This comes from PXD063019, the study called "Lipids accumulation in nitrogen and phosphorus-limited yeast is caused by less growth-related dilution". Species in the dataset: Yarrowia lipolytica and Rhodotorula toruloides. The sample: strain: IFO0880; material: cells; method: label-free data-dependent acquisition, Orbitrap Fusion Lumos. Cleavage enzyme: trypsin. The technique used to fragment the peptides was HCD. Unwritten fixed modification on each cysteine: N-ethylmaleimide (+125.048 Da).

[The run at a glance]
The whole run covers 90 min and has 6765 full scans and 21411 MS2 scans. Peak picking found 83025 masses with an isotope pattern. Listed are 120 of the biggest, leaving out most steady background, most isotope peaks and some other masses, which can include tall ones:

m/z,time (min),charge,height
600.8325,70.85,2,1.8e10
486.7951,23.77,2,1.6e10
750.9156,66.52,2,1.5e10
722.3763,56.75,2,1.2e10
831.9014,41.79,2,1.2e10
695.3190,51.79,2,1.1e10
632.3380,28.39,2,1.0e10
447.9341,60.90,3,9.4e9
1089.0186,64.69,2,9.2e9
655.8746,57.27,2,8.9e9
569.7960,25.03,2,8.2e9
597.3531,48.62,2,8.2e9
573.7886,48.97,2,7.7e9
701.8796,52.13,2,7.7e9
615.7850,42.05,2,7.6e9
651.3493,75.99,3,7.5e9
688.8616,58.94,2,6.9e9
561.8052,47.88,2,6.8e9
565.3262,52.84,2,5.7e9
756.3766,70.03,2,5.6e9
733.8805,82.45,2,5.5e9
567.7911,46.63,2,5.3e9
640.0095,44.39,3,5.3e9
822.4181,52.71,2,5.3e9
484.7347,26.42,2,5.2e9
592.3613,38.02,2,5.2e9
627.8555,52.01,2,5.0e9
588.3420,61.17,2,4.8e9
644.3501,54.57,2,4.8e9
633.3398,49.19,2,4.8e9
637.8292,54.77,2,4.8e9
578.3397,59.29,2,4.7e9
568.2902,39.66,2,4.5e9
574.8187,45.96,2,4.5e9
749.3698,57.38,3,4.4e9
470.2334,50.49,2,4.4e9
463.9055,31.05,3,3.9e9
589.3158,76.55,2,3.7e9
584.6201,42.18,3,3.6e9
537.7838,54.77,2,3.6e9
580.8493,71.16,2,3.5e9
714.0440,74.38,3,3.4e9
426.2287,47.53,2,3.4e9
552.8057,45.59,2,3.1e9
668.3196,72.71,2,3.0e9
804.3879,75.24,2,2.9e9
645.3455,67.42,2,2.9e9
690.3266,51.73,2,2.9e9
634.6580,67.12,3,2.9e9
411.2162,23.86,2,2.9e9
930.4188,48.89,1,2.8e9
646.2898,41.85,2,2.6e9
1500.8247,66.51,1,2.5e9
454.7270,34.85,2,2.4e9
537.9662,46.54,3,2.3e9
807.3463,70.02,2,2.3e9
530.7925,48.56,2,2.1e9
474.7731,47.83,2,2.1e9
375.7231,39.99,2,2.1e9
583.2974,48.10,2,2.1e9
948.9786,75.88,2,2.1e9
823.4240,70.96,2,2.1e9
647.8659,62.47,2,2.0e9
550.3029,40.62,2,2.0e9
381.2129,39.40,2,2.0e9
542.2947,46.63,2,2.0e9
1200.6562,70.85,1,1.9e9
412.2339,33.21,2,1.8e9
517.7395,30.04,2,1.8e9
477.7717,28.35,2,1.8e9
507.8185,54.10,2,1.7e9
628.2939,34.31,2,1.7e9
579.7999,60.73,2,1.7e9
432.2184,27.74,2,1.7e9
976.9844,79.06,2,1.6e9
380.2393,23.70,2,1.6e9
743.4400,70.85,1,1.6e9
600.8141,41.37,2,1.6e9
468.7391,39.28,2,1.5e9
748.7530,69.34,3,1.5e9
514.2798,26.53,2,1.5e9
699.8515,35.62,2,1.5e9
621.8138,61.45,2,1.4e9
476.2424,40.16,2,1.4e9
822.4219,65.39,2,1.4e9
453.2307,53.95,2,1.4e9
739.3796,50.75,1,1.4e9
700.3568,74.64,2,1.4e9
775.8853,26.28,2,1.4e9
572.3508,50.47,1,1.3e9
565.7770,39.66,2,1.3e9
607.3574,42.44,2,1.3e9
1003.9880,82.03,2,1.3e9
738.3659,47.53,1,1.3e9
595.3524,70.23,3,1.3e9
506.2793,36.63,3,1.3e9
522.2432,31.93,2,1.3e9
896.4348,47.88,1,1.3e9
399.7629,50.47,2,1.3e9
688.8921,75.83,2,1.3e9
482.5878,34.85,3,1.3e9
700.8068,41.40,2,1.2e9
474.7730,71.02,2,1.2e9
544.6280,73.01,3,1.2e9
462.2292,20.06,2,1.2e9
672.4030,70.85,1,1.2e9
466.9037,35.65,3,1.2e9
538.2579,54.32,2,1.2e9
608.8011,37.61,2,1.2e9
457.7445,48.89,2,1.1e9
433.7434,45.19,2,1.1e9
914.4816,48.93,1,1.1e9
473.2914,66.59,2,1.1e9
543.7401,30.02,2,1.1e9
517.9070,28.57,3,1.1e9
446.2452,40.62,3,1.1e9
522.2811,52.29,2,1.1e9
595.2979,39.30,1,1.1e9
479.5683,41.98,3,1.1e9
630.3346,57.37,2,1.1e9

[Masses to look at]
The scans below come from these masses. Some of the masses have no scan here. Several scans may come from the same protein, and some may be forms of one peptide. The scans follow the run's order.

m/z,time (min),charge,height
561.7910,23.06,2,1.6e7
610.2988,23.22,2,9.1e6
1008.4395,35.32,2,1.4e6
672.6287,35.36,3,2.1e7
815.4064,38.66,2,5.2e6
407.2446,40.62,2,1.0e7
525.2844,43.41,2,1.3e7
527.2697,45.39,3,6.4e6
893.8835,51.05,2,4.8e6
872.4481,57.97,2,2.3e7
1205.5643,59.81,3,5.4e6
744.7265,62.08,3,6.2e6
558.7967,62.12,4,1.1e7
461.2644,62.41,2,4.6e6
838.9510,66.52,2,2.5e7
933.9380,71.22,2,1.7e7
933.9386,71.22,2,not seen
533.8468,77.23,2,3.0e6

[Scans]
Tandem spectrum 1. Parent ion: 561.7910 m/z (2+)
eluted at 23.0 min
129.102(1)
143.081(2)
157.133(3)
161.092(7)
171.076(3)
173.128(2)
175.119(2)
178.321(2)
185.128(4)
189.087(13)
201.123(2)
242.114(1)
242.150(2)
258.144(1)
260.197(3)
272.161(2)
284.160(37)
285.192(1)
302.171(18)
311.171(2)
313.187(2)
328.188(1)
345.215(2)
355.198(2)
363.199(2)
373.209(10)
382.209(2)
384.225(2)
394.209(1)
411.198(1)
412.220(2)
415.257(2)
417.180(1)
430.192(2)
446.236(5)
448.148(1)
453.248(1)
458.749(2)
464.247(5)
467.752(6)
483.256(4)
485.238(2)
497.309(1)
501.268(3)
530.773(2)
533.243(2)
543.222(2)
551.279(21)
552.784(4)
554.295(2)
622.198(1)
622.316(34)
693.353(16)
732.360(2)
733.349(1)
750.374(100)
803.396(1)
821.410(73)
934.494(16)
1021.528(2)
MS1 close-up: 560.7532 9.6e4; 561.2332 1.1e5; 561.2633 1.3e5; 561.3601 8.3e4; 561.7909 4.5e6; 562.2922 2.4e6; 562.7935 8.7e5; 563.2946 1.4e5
Candidate: TSLAGAASTTSR, probability 0.99
Source protein: U3 small nucleolar RNA-associated protein 10 (FGENESH: predicted gene_13.77, A0A0K3CT51)
Matched peaks:
  143.081 AA internal
  157.133 LA-CO internal
  161.092 a2
  171.076 b2-H2O
  173.128 SL-CO internal
  175.119 y1
  185.128 LA internal
  189.087 b2
  201.123 SL internal
  242.150 LAG internal
  272.161 SLA internal
  284.160 b3-H2O
  302.171 b3
  313.187 LAGA internal
  345.215 a4
  355.198 b4-H2O
  363.199 y3
  373.209 b4
  412.220 b5-H2O
  446.236 y4-H2O
  458.749 y10-H2O++
  464.247 y4
  467.752 y10++
  483.256 b6-H2O
  501.268 b6
  551.279 y5
  552.784 prec-H2O++
  554.295 b7-H2O
  622.316 y6
  693.353 y7
  732.360 y8-H2O
  733.349 y8-NH3
  750.374 y8
  803.396 y9-H2O
  821.410 y9
  934.494 y10
  1021.528 y11

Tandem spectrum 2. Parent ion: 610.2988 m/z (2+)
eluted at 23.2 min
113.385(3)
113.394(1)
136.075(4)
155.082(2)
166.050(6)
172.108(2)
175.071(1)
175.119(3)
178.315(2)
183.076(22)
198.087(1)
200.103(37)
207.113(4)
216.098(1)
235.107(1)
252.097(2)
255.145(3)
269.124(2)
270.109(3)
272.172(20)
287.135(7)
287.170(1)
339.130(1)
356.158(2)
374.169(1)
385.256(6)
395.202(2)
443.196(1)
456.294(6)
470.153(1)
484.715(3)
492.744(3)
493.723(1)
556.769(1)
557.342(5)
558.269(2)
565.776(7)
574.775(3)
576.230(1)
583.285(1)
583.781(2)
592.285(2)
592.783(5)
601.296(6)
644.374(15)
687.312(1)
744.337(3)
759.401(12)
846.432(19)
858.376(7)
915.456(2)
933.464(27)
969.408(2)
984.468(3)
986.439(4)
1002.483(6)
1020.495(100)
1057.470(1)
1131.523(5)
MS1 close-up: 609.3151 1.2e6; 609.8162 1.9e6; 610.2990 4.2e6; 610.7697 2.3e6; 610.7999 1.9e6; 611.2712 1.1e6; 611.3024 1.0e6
Candidate: AQSSSDSTALPR, probability 0.99
Source protein: U3 small nucleolar RNA-associated protein 10 (FGENESH: predicted gene_13.77, A0A0K3CT51)
Matched peaks:
  172.108 a2
  175.071 SS internal
  175.119 y1
  183.076 b2-NH3
  198.087 QS-H2O internal
  200.103 b2
  216.098 QS internal
  255.145 y2-NH3
  269.124 b3-H2O
  270.109 b3-NH3
  272.172 y2
  287.135 b3
  356.158 b4-H2O
  374.169 b4
  385.256 y3
  456.294 y4
  557.342 y5
  565.776 y11-H2O++
  576.230 b6
  601.296 prec-H2O++
  644.374 y6
  759.401 y7
  846.432 y8
  915.456 y9-H2O
  933.464 y9
  1002.483 y10-H2O
  1020.495 y10
  1131.523 y11-NH3

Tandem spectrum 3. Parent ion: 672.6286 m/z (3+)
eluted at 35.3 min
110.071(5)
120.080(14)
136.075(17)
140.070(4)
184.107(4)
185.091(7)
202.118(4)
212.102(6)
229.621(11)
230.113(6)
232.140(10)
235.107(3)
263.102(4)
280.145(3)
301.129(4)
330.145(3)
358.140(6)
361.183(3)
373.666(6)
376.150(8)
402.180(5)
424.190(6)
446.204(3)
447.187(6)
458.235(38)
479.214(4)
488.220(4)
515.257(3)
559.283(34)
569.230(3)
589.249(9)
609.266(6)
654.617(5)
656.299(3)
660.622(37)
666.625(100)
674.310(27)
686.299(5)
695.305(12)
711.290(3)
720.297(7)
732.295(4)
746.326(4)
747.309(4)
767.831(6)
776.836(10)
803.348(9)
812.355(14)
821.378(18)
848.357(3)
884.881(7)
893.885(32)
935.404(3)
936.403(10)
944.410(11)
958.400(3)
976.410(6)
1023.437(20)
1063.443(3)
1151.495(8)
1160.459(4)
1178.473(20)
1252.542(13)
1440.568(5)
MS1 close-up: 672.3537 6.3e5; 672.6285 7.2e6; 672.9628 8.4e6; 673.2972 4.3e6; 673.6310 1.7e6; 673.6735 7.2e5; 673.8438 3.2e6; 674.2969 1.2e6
Candidate: QTYAYHTQSDFDTPEGR, probability 0.99
Source protein: BY PROTMAP: gi|472583989|gb|EMS21605.1| 5'-Nucleotidase/apyrase family protein [Rhodosporidium toruloides NP11] gi|647400370|emb|CDR45765.1| RHTO0S11e04478g1_1 [Rhodosporidium toruloides] (FGENESH: predicted gene_3.172, A0A0K3CBF2)
Matched peaks:
  110.071 imm H
  120.080 imm F
  136.075 imm Y
  202.118 a2
  212.102 b2-H2O
  229.621 y4++
  230.113 b2
  232.140 y2
  235.107 YA internal
  263.102 DF internal
  280.145 y5++
  301.129 YH internal
  361.183 y3
  373.666 b6-H2O++
  376.150 b3-NH3
  424.190 b7-H2O++
  446.204 b4-H2O
  447.187 b4-NH3
  458.235 y4
  488.220 b8-H2O++
  559.283 y5
  589.249 b10-H2O++
  609.266 b5-H2O
  656.299 y6-H2O
  666.625 prec-H2O+++
  674.310 y6
  686.299 y12-H2O++
  695.305 y12++
  720.297 b12-H2O++
  746.326 b6-H2O
  747.309 b6-NH3
  767.831 y13-H2O++
  776.836 y13++
  803.348 y14-H2O++
  812.355 y14++
  821.378 y7
  848.357 b7-NH3
  884.881 y15-H2O++
  893.885 y15++
  935.404 y16-H2O++
  936.403 y8
  944.410 y16++
  976.410 b8-NH3
  1023.437 y9
  1063.443 b9-NH3
  1151.495 y10
  1178.473 b10-NH3
  1252.542 y11
  1440.568 b12-NH3

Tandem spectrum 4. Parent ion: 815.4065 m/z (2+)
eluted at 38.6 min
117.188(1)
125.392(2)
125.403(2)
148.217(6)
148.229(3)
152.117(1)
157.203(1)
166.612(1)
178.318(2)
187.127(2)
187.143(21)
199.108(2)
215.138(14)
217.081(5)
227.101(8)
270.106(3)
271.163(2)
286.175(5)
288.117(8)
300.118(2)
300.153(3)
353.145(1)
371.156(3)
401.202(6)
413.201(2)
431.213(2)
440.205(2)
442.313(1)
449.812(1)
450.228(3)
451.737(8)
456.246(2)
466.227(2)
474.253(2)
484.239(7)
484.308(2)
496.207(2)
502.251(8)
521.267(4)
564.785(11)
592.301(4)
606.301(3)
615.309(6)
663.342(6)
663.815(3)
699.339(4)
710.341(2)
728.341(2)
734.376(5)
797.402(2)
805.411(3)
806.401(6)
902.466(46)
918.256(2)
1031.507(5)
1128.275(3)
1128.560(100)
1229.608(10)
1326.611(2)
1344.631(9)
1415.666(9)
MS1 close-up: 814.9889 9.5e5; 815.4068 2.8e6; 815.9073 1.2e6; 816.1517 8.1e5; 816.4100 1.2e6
Candidate: TLADTPEPAAAAASTSR, probability 0.99
Source protein: Protein kinase-like domain-containing protein (FGENESH: predicted gene_8.143, A0A0K3CIG7)
Matched peaks:
  187.143 a2
  199.108 TP internal
  215.138 b2
  217.081 DT internal
  227.101 PE internal
  270.106 ADT-H2O internal
  286.175 b3
  288.117 ADT internal
  300.153 LAD internal
  401.202 b4
  450.228 y4
  451.737 y10++
  466.227 PEPAA internal
  474.253 a5
  484.239 b5-H2O
  502.251 b5
  521.267 y5
  564.785 y12++
  592.301 y6
  606.301 y13-H2O++
  615.309 y13++
  663.342 y7
  663.815 y14-H2O++
  699.339 y15-H2O++
  710.341 b7-H2O
  728.341 b7
  734.376 y8
  805.411 y9
  806.401 prec-H2O++
  902.466 y10
  1031.507 y11
  1128.560 y12
  1229.608 y13
  1326.611 y14-H2O
  1344.631 y14
  1415.666 y15

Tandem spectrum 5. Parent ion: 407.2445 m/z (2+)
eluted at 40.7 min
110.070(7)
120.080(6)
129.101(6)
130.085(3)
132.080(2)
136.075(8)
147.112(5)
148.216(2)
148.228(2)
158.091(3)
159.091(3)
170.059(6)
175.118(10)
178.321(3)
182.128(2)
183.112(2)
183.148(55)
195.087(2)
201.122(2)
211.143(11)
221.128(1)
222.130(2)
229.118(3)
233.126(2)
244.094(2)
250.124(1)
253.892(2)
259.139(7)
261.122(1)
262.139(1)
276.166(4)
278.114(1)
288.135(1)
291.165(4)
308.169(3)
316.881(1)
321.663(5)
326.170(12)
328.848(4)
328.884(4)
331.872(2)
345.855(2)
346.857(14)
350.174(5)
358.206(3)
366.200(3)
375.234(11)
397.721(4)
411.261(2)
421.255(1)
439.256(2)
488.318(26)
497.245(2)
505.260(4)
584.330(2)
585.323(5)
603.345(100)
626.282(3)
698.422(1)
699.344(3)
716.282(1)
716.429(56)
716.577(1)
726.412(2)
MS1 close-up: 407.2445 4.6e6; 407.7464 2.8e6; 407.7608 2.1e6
Candidate: PLDIVTR, probability 0.99
Source protein: dihydroxy-acid dehydratase (AAT19DRAFT_14626, A0A2T0A8E1)
Matched peaks:
  158.091 y1-NH3
  175.118 y1
  183.112 VT-H2O internal
  183.148 a2
  201.122 VT internal
  211.143 b2
  229.118 LD internal
  259.139 y2-NH3
  276.166 y2
  326.170 b3
  358.206 y3-NH3
  375.234 y3
  411.261 a4
  439.256 b4
  488.318 y4
  603.345 y5
  698.422 y6-H2O
  716.429 y6

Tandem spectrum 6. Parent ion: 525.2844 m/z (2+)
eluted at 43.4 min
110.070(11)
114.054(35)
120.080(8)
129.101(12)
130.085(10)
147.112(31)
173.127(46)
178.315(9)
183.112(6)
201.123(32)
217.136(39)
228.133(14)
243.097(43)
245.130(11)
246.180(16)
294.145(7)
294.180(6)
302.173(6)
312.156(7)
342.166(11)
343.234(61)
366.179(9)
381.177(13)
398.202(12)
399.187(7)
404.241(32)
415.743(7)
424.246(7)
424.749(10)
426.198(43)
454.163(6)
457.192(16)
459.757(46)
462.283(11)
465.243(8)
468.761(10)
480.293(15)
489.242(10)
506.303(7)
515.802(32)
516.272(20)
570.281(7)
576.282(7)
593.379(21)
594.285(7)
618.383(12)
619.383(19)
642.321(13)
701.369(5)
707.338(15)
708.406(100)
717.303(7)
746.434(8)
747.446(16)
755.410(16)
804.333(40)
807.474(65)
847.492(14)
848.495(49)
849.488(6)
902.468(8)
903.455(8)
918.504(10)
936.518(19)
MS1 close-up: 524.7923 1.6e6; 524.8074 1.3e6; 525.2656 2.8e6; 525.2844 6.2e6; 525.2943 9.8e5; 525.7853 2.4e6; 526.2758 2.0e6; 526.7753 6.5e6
Candidate: (+42.01)-AEVDIHPVK, probability 0.99
Source protein: dihydroxy-acid dehydratase (AAT19DRAFT_14626, A0A2T0A8E1)
Matched peaks:
  110.070 imm H
  114.054 b1
  129.101 y1-H2O
  130.085 y1-NH3
  147.112 y1
  243.097 b2
  246.180 y2
  342.166 b3
  343.234 y3
  366.179 DIH internal
  404.241 y7++
  457.192 b4
  459.757 y8-H2O++
  462.283 y4-H2O
  465.243 VDIH internal
  468.761 y8++
  480.293 y4
  516.272 prec-H2O++
  570.281 b5
  593.379 y5
  707.338 b6
  708.406 y6
  807.474 y7
  903.455 b8
  918.504 y8-H2O
  936.518 y8

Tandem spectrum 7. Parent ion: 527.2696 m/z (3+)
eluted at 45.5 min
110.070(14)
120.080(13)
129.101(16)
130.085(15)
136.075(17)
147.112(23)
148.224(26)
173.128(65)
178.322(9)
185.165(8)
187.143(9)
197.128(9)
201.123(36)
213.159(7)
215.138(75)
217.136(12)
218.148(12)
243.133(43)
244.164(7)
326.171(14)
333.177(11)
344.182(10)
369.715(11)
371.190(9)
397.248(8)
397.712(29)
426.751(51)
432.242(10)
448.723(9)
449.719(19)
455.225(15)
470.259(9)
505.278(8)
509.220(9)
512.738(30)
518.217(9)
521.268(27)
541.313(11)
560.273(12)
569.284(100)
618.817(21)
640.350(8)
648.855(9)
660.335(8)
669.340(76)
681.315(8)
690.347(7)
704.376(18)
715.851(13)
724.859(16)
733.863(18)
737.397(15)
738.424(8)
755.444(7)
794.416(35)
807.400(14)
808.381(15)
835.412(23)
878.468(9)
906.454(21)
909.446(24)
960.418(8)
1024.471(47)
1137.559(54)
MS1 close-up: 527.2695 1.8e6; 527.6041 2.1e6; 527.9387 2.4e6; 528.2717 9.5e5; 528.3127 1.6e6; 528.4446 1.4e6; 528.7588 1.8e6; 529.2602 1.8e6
Candidate: LETVLDDGPAHVGEK, probability 0.99
Source protein: DUF726-domain-containing protein (AAT19DRAFT_9565, A0A2T0A2J8)
Matched peaks:
  110.070 imm H
  129.101 y1-H2O
  130.085 y1-NH3
  147.112 y1
  173.128 TV-CO internal
  185.165 VL-CO internal
  201.123 TV internal
  213.159 VL internal
  215.138 a2
  243.133 b2
  326.171 b3-H2O
  333.177 y3
  344.182 b3
  397.712 y8++
  432.242 y4
  455.225 y9++
  512.738 y10++
  521.268 prec-H2O+++
  560.273 y11-H2O++
  569.284 y11++
  618.817 y12++
  640.350 y6
  660.335 y13-H2O++
  669.340 y13++
  724.859 y14-H2O++
  733.863 y14++
  737.397 y7
  794.416 y8
  909.446 y9
  1024.471 y10
  1137.559 y11

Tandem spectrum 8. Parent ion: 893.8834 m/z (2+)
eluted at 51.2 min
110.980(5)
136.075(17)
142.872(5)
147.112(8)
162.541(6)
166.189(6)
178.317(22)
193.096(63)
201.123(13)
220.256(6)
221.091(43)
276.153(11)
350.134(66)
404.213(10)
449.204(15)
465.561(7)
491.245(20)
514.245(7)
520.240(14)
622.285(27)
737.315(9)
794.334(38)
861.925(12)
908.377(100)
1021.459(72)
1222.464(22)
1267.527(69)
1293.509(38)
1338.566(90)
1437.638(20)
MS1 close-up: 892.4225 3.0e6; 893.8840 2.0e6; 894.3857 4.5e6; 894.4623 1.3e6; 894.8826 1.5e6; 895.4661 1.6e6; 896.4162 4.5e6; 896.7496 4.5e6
Candidate: GYEVACINGDM(+15.99)SQEK with an M+2 precursor, probability 0.98
Source protein: RNA helicase (FGENESH: predicted gene_6.237, A0A0K3CCH8)
Matched peaks:
  136.075 imm Y
  147.112 y1
  193.096 a2
  221.091 b2
  276.153 y2
  350.134 b3
  404.213 y3
  449.204 b4
  491.245 y4
  520.240 b5

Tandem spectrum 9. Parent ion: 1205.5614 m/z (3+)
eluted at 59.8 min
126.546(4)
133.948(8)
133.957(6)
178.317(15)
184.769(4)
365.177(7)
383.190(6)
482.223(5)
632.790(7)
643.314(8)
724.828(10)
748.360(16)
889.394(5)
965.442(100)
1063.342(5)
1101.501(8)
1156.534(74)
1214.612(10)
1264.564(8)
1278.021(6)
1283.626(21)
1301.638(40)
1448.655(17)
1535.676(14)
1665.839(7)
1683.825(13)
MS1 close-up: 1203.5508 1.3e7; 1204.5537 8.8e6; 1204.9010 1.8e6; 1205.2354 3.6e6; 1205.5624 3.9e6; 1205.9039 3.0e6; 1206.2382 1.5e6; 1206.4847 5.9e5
Candidate: YTQHLTLEDLSPPSTPPAESPSPSGSSTPSSSSQR with an M+2 precursor, probability 0.90
Source protein: DUF726-domain-containing protein (AAT19DRAFT_9565, A0A2T0A2J8)
Matched peaks:
  365.177 a3
  383.190 PPST internal
  482.223 PPAES internal
  632.790 y13++
  643.314 b5
  724.828 y15++
  748.360 y7
  965.442 y20++
  1101.501 b9
  1156.534 y24++
  1214.612 b10
  1264.564 y13
  1283.626 b11-H2O
  1301.638 b11
  1448.655 y15
  1535.676 y16
  1665.839 b15-H2O
  1683.825 b15

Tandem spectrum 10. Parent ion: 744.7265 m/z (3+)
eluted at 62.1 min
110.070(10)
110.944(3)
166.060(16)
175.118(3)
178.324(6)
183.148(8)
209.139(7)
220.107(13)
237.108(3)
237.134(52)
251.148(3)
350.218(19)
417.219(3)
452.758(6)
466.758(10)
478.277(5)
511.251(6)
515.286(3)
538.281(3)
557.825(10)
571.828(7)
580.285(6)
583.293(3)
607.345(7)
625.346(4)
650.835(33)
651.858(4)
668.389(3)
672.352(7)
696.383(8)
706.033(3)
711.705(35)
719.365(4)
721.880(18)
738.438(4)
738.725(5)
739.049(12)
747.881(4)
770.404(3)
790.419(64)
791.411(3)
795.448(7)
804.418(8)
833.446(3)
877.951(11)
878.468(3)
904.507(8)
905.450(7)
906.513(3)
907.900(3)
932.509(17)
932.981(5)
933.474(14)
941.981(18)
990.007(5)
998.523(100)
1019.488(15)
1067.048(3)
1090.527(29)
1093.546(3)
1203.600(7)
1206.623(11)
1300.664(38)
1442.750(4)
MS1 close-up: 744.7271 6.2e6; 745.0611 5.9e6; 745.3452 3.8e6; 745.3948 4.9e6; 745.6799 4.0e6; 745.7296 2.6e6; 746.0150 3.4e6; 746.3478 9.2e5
Candidate: VHLQFLGHPIANDPIYQNR, probability 0.99
Source protein: Pseudouridine synthase (AAT19DRAFT_12663, A0A2T0AGX4)
Matched peaks:
  110.070 imm H
  175.118 y1
  209.139 a2
  237.134 b2
  251.148 HL internal
  350.218 b3
  417.219 y3
  466.758 b8++
  478.277 b4
  511.251 PIAND internal
  515.286 b9++
  571.828 b10++
  580.285 y4
  607.345 b11++
  625.346 b5
  650.835 y11++
  711.705 y18+++
  719.365 y12++
  721.880 b13++
  738.725 prec-H2O+++
  739.049 prec-NH3+++
  747.881 y13++
  770.404 b14++
  790.419 y6
  795.448 b7
  804.418 y14++
  877.951 y15++
  905.450 y7
  932.509 b8
  932.981 y16-H2O++
  933.474 y16-NH3++
  941.981 y16++
  990.007 y17-NH3++
  998.523 y17++
  1019.488 y8
  1067.048 y18++
  1090.527 y9
  1203.600 y10
  1300.664 y11
  1442.750 b13

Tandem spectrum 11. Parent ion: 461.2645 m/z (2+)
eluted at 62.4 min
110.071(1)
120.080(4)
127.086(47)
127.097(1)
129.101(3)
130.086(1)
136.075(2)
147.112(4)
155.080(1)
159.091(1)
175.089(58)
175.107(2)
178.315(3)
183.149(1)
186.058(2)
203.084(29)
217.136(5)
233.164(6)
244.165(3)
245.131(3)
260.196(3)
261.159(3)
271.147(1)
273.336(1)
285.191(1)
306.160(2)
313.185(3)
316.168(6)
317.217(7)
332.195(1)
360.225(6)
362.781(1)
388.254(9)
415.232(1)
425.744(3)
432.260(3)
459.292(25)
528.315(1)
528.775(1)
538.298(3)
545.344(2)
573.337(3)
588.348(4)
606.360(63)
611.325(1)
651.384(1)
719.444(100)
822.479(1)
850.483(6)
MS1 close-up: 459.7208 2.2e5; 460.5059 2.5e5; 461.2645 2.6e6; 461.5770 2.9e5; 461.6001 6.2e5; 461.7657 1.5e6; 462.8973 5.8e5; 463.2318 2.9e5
Candidate: AMLFAAGLK, probability 0.99
Source protein: dihydroxy-acid dehydratase (AAT19DRAFT_14626, A0A2T0A8E1)
Matched peaks:
  120.080 imm F
  129.101 y1-H2O
  130.086 y1-NH3
  147.112 y1
  175.089 a2
  203.084 b2
  217.136 ML-CO internal
  233.164 LF-CO internal
  245.131 ML internal
  260.196 y2
  261.159 LF internal
  313.185 AAGL internal
  316.168 b3
  317.217 y3
  332.195 LFA internal
  360.225 y7++
  388.254 y4
  425.744 y8++
  459.292 y5
  606.360 y6
  719.444 y7
  850.483 y8

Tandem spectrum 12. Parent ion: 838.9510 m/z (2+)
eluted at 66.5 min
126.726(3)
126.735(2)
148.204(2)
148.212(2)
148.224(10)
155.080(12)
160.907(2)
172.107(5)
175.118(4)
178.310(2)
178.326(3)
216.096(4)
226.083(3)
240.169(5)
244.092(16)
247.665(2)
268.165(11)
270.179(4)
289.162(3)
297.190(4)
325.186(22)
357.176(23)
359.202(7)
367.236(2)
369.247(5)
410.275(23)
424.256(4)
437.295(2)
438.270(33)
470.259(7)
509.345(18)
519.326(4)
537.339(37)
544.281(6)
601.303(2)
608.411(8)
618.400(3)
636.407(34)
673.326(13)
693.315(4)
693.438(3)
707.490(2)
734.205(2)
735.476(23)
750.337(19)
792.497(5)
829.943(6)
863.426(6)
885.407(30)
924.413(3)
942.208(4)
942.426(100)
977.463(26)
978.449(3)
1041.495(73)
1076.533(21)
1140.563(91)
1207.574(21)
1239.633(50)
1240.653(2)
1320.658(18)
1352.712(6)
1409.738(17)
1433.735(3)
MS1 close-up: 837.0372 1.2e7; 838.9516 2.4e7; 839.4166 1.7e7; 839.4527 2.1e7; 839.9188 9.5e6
Candidate: PGIGLVVVGPDEANPSR, probability 0.99
Source protein: Transcription initiation factor TFIID subunit 2 (FGENESH: predicted gene_8.52, A0A0K3CME8)
Matched peaks:
  155.080 b2
  175.118 y1
  240.169 a3
  268.165 b3
  270.179 GLV internal
  297.190 a4
  325.186 b4
  359.202 y3
  369.247 GLVV internal
  410.275 a5
  438.270 b5
  509.345 a6
  519.326 b6-H2O
  537.339 b6
  544.281 y5
  608.411 a7
  618.400 b7-H2O
  636.407 b7
  673.326 y6
  735.476 b8
  792.497 b9
  829.943 prec-H2O++
  885.407 y8
  924.413 y9-H2O
  942.426 y9
  1041.495 y10
  1140.563 y11
  1239.633 y12
  1352.712 y13
  1409.738 y14

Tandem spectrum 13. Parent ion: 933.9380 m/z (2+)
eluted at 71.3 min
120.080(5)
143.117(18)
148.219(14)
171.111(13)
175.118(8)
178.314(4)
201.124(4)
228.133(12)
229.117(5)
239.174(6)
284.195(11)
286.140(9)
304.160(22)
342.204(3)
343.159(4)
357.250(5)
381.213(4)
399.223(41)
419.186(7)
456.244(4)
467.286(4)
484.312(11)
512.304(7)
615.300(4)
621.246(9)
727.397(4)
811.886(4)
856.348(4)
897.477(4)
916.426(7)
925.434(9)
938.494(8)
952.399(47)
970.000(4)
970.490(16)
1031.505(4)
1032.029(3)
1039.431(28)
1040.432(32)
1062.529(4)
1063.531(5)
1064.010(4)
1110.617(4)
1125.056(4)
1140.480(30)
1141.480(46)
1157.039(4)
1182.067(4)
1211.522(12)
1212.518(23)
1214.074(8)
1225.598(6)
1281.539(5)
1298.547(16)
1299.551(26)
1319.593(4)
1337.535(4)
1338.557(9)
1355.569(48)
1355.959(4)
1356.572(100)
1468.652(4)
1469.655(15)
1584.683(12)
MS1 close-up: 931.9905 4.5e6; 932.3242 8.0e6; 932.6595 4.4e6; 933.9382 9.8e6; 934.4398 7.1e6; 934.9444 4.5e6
Candidate: GLLDIGSATSPSFSDDER, probability 0.99
Source protein: U3 small nucleolar RNA-associated protein 10 (FGENESH: predicted gene_13.77, A0A0K3CT51)
Matched peaks:
  120.080 imm F
  143.117 a2
  171.111 b2
  175.118 y1
  201.124 LD-CO internal
  229.117 LD internal
  284.195 b3
  286.140 DIG internal
  304.160 y2
  342.204 LLD internal
  381.213 b4-H2O
  399.223 b4
  419.186 y3
  484.312 a5
  512.304 b5
  621.246 y5
  727.397 b8
  925.434 prec-NH3++
  952.399 y8
  1039.431 y9
  1040.432 y9 isotope
  1140.480 y10
  1211.522 y11
  1298.547 y12
  1355.569 y13
  1468.652 y14

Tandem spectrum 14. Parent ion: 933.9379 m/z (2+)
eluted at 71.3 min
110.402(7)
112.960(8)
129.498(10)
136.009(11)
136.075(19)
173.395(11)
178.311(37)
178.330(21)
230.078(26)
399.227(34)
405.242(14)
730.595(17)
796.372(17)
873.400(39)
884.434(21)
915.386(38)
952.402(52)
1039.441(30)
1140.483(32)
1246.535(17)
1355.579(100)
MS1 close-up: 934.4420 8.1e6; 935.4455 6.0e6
Same precursor as scan 13 and at about the same time. Shared peaks include that scan's b4, y8, y9, y10 and y13.
Candidate: GLLDIGSATSPSFSDDER, probability 0.90
Source protein: U3 small nucleolar RNA-associated protein 10 (FGENESH: predicted gene_13.77, A0A0K3CT51)
Matched peaks:
  399.227 b4
  952.402 y8
  1039.441 y9
  1140.483 y10
  1355.579 y13

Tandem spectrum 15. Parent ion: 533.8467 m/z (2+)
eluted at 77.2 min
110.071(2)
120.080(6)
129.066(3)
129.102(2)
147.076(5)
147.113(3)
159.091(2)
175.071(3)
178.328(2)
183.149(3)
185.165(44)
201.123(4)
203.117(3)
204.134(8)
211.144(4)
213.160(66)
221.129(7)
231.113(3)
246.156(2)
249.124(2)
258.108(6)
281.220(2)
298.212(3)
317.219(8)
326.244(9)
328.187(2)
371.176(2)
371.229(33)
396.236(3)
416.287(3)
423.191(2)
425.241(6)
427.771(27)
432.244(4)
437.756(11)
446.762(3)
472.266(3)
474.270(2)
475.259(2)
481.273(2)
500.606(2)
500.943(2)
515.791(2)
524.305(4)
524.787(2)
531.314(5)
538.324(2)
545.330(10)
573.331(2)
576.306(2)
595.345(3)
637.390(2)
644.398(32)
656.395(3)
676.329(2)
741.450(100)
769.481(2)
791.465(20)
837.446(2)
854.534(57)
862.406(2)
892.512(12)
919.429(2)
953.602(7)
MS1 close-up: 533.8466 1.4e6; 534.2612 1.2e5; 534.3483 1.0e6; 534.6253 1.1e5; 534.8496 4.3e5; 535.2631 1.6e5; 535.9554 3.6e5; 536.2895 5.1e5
Candidate: IVLPLVDVAK, probability 0.99
Source protein: U3 small nucleolar RNA-associated protein 10 (FGENESH: predicted gene_13.77, A0A0K3CT51)
Matched peaks:
  129.102 y1-H2O
  147.113 y1
  183.149 LP-CO internal
  185.165 a2
  201.123 y2-NH3
  211.144 LP internal
  213.160 b2
  317.219 y3
  326.244 b3
  328.187 LVD internal
  371.229 y7++
  425.241 PLVD internal
  427.771 y8++
  432.244 y4
  524.305 PLVDV internal
  531.314 y5
  595.345 PLVDVA internal
  644.398 y6
  741.450 y7
  854.534 y8
  953.602 y9

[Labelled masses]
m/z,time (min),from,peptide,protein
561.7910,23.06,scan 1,TSLAGAASTTSR,U3 small nucleolar RNA-associated protein 10 (A0A0K3CT51)
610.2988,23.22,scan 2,AQSSSDSTALPR,U3 small nucleolar RNA-associated protein 10 (A0A0K3CT51)
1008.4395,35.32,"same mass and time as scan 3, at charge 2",QTYAYHTQSDFDTPEGR,BY PROTMAP: gi|472583989|gb|EMS21605.1| 5'-Nucleotidase/apyrase family protein [Rhodosporidium toruloides NP11] gi|647400370|emb|CDR45765.1| RHTO0S11e04478g1_1 [Rhodosporidium toruloides] (A0A0K3CBF2)
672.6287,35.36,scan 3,QTYAYHTQSDFDTPEGR,BY PROTMAP: gi|472583989|gb|EMS21605.1| 5'-Nucleotidase/apyrase family protein [Rhodosporidium toruloides NP11] gi|647400370|emb|CDR45765.1| RHTO0S11e04478g1_1 [Rhodosporidium toruloides] (A0A0K3CBF2)
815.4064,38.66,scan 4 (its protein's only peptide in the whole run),TLADTPEPAAAAASTSR,Protein kinase-like domain-containing protein (A0A0K3CIG7) (rests on one peptide)
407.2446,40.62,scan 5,PLDIVTR,dihydroxy-acid dehydratase (A0A2T0A8E1)
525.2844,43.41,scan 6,(+42.01)-AEVDIHPVK,dihydroxy-acid dehydratase (A0A2T0A8E1)
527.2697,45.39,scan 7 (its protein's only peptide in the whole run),LETVLDDGPAHVGEK,DUF726-domain-containing protein (A0A2T0A2J8) (rests on one peptide)
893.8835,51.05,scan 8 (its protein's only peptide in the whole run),GYEVACINGDM(+15.99)SQEK with an M+2 precursor,RNA helicase (A0A0K3CCH8) (rests on one peptide)
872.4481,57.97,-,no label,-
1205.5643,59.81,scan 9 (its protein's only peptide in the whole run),YTQHLTLEDLSPPSTPPAESPSPSGSSTPSSSSQR with an M+2 precursor,DUF726-domain-containing protein (A0A2T0A2J8) (rests on one peptide)
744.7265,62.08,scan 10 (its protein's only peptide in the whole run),VHLQFLGHPIANDPIYQNR,Pseudouridine synthase (A0A2T0AGX4) (rests on one peptide)
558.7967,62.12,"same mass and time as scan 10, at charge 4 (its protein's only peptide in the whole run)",VHLQFLGHPIANDPIYQNR,Pseudouridine synthase (A0A2T0AGX4) (rests on one peptide)
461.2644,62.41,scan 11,AMLFAAGLK,dihydroxy-acid dehydratase (A0A2T0A8E1)
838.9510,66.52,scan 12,PGIGLVVVGPDEANPSR,Transcription initiation factor TFIID subunit 2 (A0A0K3CME8)
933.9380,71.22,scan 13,GLLDIGSATSPSFSDDER,U3 small nucleolar RNA-associated protein 10 (A0A0K3CT51)
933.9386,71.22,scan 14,GLLDIGSATSPSFSDDER,U3 small nucleolar RNA-associated protein 10 (A0A0K3CT51)
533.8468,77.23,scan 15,IVLPLVDVAK,U3 small nucleolar RNA-associated protein 10 (A0A0K3CT51)

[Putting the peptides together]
- Scans 1, 2, 13, 14 and 15: 4 peptides of U3 small nucleolar RNA-associated protein 10 (FGENESH: predicted gene_13.77, A0A0K3CT51). These scans cover residues 458-469, 1208-1219, 1539-1556 and 1664-1673 of its 2114 residues.
- Scans 5, 6 and 11: 3 peptides of dihydroxy-acid dehydratase (AAT19DRAFT_14626, A0A2T0A8E1). These scans cover residues 2-10, 38-46 and 276-282 of its 585 residues.
- Scans 7 and 9: 2 peptides of DUF726-domain-containing protein (AAT19DRAFT_9565, A0A2T0A2J8). These scans cover residues 39-73 and 137-151 of its 718 residues.